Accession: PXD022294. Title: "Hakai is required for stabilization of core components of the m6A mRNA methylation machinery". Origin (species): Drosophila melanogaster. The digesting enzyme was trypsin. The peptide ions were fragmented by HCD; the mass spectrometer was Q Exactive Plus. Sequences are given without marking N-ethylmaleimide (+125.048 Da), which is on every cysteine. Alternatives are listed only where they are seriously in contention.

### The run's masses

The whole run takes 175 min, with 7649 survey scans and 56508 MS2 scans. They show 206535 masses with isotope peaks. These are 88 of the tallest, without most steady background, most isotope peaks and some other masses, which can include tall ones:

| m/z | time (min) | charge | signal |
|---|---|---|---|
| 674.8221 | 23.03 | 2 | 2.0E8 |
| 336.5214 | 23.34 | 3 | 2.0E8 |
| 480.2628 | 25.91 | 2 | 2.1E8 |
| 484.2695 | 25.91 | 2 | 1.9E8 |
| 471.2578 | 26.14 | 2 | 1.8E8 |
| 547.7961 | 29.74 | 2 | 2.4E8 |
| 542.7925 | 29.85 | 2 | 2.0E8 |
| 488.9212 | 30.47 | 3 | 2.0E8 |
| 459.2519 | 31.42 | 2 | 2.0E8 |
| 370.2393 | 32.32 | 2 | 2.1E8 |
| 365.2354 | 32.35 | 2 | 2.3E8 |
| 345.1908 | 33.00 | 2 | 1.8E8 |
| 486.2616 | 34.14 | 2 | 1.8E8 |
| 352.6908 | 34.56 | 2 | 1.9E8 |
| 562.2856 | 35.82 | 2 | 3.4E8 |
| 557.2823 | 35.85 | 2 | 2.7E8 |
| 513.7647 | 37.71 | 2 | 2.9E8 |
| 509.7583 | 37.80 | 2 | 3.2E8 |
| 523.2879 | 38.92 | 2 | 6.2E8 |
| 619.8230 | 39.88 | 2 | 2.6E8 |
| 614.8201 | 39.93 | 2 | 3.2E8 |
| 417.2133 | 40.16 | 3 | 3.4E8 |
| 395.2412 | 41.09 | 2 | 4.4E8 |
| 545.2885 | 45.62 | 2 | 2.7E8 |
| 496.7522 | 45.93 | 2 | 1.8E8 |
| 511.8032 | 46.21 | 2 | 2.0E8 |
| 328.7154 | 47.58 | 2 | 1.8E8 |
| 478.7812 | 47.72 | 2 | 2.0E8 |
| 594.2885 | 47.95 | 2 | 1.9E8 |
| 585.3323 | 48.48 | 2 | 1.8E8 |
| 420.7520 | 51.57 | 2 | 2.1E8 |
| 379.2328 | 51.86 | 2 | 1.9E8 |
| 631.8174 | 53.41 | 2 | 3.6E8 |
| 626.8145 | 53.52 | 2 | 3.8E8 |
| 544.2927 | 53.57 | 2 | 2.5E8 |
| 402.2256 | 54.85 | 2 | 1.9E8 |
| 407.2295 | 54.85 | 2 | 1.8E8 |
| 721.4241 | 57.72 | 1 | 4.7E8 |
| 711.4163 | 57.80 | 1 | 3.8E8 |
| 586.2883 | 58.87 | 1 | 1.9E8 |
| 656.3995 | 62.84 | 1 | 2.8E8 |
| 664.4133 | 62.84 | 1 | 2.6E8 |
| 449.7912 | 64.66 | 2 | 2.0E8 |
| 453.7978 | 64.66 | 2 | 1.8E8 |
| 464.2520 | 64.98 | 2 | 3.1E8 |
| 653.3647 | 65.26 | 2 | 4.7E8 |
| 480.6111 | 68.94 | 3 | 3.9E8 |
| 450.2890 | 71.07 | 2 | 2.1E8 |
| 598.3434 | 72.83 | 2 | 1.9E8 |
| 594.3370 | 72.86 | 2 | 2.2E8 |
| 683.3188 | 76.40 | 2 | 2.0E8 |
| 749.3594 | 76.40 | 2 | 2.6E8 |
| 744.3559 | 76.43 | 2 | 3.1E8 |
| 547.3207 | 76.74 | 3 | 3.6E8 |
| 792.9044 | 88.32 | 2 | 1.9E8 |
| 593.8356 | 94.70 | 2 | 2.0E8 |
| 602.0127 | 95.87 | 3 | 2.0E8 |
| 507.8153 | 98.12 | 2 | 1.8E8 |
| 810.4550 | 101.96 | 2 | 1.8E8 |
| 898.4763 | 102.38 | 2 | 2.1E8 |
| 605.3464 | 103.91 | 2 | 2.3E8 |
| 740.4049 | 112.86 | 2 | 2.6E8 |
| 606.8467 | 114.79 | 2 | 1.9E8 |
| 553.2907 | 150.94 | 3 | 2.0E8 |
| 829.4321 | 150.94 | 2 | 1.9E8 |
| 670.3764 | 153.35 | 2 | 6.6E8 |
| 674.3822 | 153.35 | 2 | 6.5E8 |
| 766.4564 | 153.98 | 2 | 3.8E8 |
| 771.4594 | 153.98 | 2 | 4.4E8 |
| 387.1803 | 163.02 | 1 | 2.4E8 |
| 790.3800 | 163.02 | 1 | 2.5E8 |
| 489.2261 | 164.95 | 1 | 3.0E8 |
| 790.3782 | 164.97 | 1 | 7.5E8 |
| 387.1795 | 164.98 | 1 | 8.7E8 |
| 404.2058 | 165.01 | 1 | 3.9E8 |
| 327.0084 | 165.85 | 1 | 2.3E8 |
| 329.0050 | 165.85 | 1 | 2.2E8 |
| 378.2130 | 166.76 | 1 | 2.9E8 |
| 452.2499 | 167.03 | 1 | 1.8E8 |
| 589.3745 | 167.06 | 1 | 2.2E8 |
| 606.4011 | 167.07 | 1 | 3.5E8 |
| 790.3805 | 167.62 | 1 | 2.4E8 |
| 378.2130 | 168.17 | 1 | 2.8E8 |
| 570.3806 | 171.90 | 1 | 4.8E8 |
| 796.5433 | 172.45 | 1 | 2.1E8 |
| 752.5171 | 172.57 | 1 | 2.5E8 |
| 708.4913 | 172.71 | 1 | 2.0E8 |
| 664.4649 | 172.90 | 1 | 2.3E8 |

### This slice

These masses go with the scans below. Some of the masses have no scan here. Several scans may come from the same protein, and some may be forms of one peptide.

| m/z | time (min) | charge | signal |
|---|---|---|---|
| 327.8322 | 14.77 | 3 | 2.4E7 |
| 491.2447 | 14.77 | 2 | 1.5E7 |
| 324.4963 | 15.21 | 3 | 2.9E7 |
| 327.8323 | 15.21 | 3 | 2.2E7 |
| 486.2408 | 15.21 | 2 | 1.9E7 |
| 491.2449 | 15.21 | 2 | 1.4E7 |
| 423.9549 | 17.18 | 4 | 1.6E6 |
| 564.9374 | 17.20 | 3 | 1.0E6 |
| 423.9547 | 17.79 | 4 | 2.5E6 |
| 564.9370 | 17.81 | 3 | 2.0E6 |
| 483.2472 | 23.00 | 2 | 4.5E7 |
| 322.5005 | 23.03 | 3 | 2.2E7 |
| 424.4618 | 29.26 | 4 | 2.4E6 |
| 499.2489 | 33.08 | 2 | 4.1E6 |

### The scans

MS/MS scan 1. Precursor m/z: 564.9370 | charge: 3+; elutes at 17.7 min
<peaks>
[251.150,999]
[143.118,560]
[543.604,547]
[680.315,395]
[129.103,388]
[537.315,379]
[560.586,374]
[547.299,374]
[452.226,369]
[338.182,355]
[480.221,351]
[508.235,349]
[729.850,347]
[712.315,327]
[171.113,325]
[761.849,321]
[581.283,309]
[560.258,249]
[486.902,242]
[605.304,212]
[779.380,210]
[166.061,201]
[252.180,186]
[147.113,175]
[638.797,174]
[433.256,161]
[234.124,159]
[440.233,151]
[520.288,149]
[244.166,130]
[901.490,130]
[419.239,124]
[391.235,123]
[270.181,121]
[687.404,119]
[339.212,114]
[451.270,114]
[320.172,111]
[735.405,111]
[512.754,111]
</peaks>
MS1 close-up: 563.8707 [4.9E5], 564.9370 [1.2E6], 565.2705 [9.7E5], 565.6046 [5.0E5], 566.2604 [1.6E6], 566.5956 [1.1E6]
Match: GLVM(ox)DHGARHPDM(ox)PK
Assignment confidence: 99%
Labelled peaks: 129.103 is y1-H2O, 143.118 is a2, 147.113 is y1, 171.113 is b2, 244.166 is y2, 270.181 is b3, 508.235 is y13+++, 512.754 is y9++, 543.604 is precursor-CH4SO+++, 581.283 is y10++, 605.304 is b6-CH4SO, 638.797 is y11++, 680.315 is y12-CH4SO++, 712.315 is y12++, 729.850 is y13-CH4SO++, 761.849 is y13++

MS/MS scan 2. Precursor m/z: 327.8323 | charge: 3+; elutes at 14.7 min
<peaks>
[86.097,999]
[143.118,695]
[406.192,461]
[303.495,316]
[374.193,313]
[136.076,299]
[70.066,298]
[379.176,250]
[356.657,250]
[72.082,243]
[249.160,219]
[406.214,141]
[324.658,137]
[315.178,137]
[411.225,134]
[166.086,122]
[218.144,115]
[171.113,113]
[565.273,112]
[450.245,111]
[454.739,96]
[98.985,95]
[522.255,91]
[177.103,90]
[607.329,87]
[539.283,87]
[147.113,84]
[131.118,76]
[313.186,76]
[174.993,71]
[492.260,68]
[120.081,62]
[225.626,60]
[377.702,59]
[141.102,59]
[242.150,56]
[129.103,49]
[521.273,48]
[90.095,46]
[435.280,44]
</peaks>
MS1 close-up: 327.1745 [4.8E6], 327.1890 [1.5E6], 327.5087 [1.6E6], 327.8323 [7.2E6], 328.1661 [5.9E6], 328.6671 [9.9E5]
Relative to scan 1, the neutral mass is about 711.31 Da lighter. The peaks in common include that scan's b2. Shifted by that mass, divided by the ion's charge: that scan's y10++ to 225.626 (y4++ here), y12++ to 356.657 (y6++ here), y13++ to 406.192 (y7++ here).
Match: GLVM(ox)DHGAR(+10)
Assignment confidence: 99%
Labelled peaks: 72.082 is imm. V, 86.097 is imm. L/I, 143.118 is a2, 171.113 is b2, 225.626 is y4++, 313.186 is y3, 324.658 is y6-CH4SO++, 356.657 is y6++, 374.193 is y7-CH4SO++, 406.192 is y7++, 450.245 is y4, 565.273 is y5

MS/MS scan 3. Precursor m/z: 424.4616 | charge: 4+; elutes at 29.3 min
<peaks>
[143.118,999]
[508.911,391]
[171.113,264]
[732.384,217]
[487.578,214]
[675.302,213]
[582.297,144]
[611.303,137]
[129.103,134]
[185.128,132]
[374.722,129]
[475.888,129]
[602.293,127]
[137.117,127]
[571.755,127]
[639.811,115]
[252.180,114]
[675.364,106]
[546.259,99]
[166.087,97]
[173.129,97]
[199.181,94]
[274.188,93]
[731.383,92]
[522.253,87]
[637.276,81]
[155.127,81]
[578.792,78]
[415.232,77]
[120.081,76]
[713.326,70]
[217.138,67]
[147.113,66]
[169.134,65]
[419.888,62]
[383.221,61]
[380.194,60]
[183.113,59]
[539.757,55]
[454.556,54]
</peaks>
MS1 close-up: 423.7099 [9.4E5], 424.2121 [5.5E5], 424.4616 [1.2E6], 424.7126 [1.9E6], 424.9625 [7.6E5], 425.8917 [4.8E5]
Against scan 1, the neutral mass is about 2.03 Da heavier. Shared peaks include that scan's b2. Shifted by that mass, divided by the ion's charge: scan 1's y10++ to 582.297, y11++ to 639.811, y12++ to 713.326, y13+++ to 508.911.
Match: GLVM(ox)DHGAR(+10)HPDMPK(+8)
Assignment confidence: 98%
Labelled peaks: 137.117 is y1-H2O, 143.118 is a2, 155.127 is y1, 171.113 is b2, 252.180 is y2, 383.221 is y3, 475.888 is y12+++, 508.911 is y13+++, 582.297 is y10++, 639.811 is y11++, 713.326 is y12++

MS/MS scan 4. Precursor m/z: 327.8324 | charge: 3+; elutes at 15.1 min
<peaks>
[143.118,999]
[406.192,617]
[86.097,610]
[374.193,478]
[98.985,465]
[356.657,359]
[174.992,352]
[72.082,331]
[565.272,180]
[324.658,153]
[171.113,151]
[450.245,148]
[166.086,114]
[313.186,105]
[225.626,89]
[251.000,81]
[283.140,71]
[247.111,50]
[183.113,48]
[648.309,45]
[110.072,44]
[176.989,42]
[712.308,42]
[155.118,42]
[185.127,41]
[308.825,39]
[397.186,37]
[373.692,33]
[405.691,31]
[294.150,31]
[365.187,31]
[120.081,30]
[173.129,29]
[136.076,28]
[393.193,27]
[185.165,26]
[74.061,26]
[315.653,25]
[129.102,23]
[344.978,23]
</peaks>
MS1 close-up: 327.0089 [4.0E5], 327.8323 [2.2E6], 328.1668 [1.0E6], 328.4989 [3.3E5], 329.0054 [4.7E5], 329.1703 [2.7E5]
The same precursor as scan 2 and at about the same time. The peaks in common include scan 2's b2, y3, y4, y4++, y5, y6++ and y7++.
Match: GLVM(ox)DHGAR(+10)
Assignment confidence: 99%
Labelled peaks: 72.082 is imm. V, 86.097 is imm. L/I, 110.072 is imm. H, 143.118 is a2, 171.113 is b2, 185.127 is y1, 225.626 is y4++, 247.111 is int(VM(ox)), 283.140 is y5++, 308.825 is y8+++, 313.186 is y3, 324.658 is y6-CH4SO++, 356.657 is y6++, 374.193 is y7-CH4SO++, 397.186 is y7-H2O++, 406.192 is y7++, 450.245 is y4, 565.272 is y5, 648.309 is y6-CH4SO, 712.308 is y6

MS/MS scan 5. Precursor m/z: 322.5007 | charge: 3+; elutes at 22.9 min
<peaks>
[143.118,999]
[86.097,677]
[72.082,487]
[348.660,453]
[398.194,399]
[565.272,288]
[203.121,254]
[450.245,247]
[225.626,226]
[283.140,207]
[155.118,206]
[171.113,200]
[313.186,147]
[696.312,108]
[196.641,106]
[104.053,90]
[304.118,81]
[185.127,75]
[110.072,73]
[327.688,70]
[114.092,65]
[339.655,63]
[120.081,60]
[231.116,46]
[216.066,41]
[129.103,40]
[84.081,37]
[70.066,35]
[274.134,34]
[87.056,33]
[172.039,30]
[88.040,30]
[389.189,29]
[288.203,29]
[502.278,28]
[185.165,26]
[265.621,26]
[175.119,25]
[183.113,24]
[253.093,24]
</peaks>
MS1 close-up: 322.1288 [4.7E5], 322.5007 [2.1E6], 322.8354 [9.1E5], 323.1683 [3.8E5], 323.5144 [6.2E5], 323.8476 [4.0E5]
Compared with scan 2, this peptide measures about 15.99 Da lighter. Shared peaks include that scan's b2, y3, y4, y4++ and y5. Shifted by that mass, divided by the ion's charge: scan 2's y6++ to 348.660, y7++ to 398.194.
Match: GLVMDHGAR(+10)
Assignment confidence: 99%
Labelled peaks: 72.082 is imm. V, 86.097 is imm. L/I, 88.040 is imm. D, 104.053 is imm. M, 110.072 is imm. H, 143.118 is a2, 171.113 is b2, 185.127 is y1, 203.121 is int(VM-CO), 225.626 is y4++, 231.116 is int(VM), 253.093 is int(DH), 274.134 is y5-H2O++, 283.140 is y5++, 313.186 is y3, 339.655 is y6-H2O++, 348.660 is y6++, 389.189 is y7-H2O++, 398.194 is y7++, 450.245 is y4, 565.272 is y5, 696.312 is y6

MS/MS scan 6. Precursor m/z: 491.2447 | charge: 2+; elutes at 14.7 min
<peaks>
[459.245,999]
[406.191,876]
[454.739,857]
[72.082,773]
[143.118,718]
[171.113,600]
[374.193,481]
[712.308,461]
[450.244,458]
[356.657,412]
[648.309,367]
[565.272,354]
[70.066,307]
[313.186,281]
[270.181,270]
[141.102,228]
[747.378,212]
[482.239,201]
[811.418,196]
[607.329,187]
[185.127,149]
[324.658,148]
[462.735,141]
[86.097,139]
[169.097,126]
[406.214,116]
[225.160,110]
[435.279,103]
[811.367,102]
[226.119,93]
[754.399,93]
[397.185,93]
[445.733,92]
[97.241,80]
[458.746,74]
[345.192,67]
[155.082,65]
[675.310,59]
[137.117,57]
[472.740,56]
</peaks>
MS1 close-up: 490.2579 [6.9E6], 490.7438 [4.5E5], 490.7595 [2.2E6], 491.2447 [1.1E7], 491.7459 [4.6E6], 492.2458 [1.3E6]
Same neutral mass as scan 2, in a different charge state and at about the same time. Shared peaks include scan 2's b2, y3, y4, y5, y6++ and y7++.
Match: GLVM(ox)DHGAR(+10)
Assignment confidence: 99%
Labelled peaks: 72.082 is imm. V, 86.097 is imm. L/I, 143.118 is a2, 171.113 is b2, 185.127 is y1, 270.181 is b3, 313.186 is y3, 324.658 is y6-CH4SO++, 356.657 is y6++, 374.193 is y7-CH4SO++, 397.185 is y7-H2O++, 406.191 is y7++, 450.244 is y4, 459.245 is precursor-CH4SO++, 462.735 is y8++, 482.239 is precursor-H2O++, 565.272 is y5, 648.309 is y6-CH4SO, 712.308 is y6, 747.378 is y7-CH4SO

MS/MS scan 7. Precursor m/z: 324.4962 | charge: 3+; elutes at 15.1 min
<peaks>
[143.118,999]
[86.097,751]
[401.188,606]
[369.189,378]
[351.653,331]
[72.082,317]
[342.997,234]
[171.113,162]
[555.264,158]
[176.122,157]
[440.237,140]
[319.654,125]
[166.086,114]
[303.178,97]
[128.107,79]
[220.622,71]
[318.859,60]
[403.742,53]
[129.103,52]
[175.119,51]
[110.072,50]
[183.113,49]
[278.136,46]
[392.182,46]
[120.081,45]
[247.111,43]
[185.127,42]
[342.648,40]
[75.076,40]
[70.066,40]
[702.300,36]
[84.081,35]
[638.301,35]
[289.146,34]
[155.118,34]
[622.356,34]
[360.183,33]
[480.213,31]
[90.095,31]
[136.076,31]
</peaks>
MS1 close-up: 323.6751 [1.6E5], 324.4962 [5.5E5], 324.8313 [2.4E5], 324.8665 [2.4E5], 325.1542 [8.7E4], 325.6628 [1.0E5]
Against scan 6, this peptide measures about 10.01 Da lighter. Recurring here: that scan's b2. Shifted by that mass: that scan's y1 to 175.119, y3 to 303.178, y4 to 440.237, y5 to 555.264, y6 to 702.300.
Match: GLVM(ox)DHGAR
Assignment confidence: 99%
Labelled peaks: 72.082 is imm. V, 86.097 is imm. L/I, 110.072 is imm. H, 143.118 is a2, 171.113 is b2, 175.119 is y1, 220.622 is y4++, 247.111 is int(VM(ox)), 278.136 is y5++, 303.178 is y3, 319.654 is y6-CH4SO++, 342.648 is y6-H2O++, 351.653 is y6++, 369.189 is y7-CH4SO++, 392.182 is y7-H2O++, 401.188 is y7++, 440.237 is y4, 555.264 is y5, 638.301 is y6-CH4SO, 702.300 is y6

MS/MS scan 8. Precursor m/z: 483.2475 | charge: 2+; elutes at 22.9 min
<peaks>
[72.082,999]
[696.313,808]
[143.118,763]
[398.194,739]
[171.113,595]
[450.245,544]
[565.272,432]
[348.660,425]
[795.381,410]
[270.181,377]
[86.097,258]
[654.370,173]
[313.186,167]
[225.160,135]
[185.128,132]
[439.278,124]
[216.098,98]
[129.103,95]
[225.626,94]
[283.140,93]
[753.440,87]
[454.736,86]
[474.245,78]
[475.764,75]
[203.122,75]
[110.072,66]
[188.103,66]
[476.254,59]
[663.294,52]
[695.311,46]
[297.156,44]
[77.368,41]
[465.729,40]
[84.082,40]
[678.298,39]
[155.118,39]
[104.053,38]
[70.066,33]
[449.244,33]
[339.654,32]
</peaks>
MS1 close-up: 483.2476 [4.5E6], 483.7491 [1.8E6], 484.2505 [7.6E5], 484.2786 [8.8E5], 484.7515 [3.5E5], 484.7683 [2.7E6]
The same neutral mass as scan 5, at another charge and at about the same time. Recurring here: scan 5's y3, y4, y4++, y5, y5++, y6, y6++ and y7++.
Match: GLVMDHGAR(+10)
Assignment confidence: 99%
Labelled peaks: 72.082 is imm. V, 86.097 is imm. L/I, 104.053 is imm. M, 110.072 is imm. H, 143.118 is a2, 171.113 is b2, 185.128 is y1, 225.626 is y4++, 270.181 is b3, 283.140 is y5++, 313.186 is y3, 339.654 is y6-H2O++, 348.660 is y6++, 398.194 is y7++, 450.245 is y4, 454.736 is y8++, 474.245 is precursor-H2O++, 565.272 is y5, 678.298 is y6-H2O, 696.313 is y6, 795.381 is y7

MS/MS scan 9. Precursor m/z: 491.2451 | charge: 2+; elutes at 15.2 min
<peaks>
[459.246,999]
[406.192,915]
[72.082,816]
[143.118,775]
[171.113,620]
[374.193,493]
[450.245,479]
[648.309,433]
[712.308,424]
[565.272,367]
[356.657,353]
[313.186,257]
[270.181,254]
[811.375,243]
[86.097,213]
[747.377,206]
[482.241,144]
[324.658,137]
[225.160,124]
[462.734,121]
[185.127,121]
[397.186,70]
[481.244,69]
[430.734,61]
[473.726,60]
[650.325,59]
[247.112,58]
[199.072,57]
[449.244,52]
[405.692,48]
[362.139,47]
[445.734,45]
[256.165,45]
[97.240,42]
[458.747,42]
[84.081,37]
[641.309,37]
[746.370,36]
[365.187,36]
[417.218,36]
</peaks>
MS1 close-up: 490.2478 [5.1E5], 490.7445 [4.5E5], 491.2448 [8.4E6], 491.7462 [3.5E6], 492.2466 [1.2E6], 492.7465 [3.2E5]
The same neutral mass as scan 4, in a different charge state and at about the same time. The peaks in common include that scan's b2, y1, y3, y4, y5, y6, y6++ and y7++.
Match: GLVM(ox)DHGAR(+10)
Assignment confidence: 99%
Labelled peaks: 72.082 is imm. V, 86.097 is imm. L/I, 143.118 is a2, 171.113 is b2, 185.127 is y1, 247.112 is int(VM(ox)), 256.165 is y2, 270.181 is b3, 313.186 is y3, 324.658 is y6-CH4SO++, 356.657 is y6++, 362.139 is int(VM(ox)D), 374.193 is y7-CH4SO++, 397.186 is y7-H2O++, 406.192 is y7++, 417.218 is b4, 430.734 is y8-CH4SO++, 450.245 is y4, 459.246 is precursor-CH4SO++, 462.734 is y8++, 482.241 is precursor-H2O++, 565.272 is y5, 648.309 is y6-CH4SO, 712.308 is y6, 747.377 is y7-CH4SO, 811.375 is y7

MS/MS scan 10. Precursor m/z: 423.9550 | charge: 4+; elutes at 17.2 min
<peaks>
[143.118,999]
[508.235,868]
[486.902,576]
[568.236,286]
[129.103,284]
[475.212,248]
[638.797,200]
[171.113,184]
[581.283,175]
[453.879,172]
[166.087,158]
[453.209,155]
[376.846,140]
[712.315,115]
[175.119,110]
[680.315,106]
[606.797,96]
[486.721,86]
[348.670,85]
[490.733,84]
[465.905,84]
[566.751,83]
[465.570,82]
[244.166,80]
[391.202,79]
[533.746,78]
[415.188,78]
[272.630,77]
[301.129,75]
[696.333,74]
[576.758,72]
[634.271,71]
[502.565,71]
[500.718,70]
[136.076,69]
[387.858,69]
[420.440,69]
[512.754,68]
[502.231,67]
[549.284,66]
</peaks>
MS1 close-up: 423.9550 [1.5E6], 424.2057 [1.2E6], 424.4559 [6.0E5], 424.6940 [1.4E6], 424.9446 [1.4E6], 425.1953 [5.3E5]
The same neutral mass as scan 1, at another charge and at about the same time. Recurring here: that scan's b2, y2, y9++, y10++, y11++, y12++ and y13+++.
Match: GLVM(ox)DHGARHPDM(ox)PK
Assignment confidence: 99%
Labelled peaks: 129.103 is y1-H2O, 143.118 is a2, 171.113 is b2, 244.166 is y2, 387.858 is y10+++, 391.202 is y3, 475.212 is y12+++, 508.235 is y13+++, 512.754 is y9++, 549.284 is y10-CH4SO++, 581.283 is y10++, 606.797 is y11-CH4SO++, 638.797 is y11++, 680.315 is y12-CH4SO++, 712.315 is y12++

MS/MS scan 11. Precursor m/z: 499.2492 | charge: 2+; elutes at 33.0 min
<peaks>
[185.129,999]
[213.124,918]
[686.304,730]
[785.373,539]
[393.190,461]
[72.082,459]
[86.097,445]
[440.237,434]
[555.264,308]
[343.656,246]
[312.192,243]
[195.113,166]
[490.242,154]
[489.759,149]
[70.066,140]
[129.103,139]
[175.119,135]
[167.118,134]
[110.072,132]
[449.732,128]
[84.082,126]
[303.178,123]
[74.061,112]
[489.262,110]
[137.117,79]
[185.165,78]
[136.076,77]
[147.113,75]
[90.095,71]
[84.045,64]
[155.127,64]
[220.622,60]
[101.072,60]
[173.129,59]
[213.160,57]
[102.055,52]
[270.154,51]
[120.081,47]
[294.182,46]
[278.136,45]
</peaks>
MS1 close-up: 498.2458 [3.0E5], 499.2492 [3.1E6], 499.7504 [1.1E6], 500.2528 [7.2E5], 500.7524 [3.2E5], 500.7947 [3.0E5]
Against scan 7, the neutral mass is about 26.02 Da heavier. Recurring here: that scan's y1, y3, y4, y4++, y5 and y5++.
Match: (ac)-GLVMDHGAR
Assignment confidence: 85%
Labelled peaks: 72.082 is imm. V, 86.097 is imm. L/I, 110.072 is imm. H, 175.119 is y1, 185.129 is a2, 185.165 is int(LV-CO), 195.113 is b2-H2O, 213.124 is b2, 213.160 is int(LV), 220.622 is y4++, 278.136 is y5++, 294.182 is b3-H2O, 303.178 is y3, 312.192 is b3, 343.656 is y6++, 393.190 is y7++, 440.237 is y4, 449.732 is y8++, 490.242 is precursor-H2O++, 555.264 is y5, 686.304 is y6, 785.373 is y7

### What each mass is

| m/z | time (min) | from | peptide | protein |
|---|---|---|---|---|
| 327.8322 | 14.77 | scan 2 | GLVM(ox)DHGAR(+10) | CCT6 |
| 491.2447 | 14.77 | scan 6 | GLVM(ox)DHGAR(+10) | CCT6 |
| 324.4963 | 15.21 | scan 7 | GLVM(ox)DHGAR | CCT6 |
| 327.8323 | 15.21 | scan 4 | GLVM(ox)DHGAR(+10) | CCT6 |
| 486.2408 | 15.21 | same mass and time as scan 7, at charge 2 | GLVM(ox)DHGAR | CCT6 |
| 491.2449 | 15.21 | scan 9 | GLVM(ox)DHGAR(+10) | CCT6 |
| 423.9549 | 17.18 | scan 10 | GLVM(ox)DHGARHPDM(ox)PK | CCT6 |
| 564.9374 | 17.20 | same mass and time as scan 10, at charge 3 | GLVM(ox)DHGARHPDM(ox)PK | CCT6 |
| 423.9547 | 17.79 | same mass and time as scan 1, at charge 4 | GLVM(ox)DHGARHPDM(ox)PK | CCT6 |
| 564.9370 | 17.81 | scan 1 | GLVM(ox)DHGARHPDM(ox)PK | CCT6 |
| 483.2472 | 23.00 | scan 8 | GLVMDHGAR(+10) | CCT6 |
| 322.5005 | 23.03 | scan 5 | GLVMDHGAR(+10) | CCT6 |
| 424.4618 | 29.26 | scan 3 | GLVM(ox)DHGAR(+10)HPDMPK(+8) | CCT6 |
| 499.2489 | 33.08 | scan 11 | (ac)-GLVMDHGAR | CCT6 |

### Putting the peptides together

- Scans 1, 2, 3, 4, 5, 6, 7, 8, 9, 10 and 11: 2 peptides of Chaperonin containing TCP1 subunit 6 (CCT6, Q9VXQ5). These scans cover residues 211-225 of its 533 residues.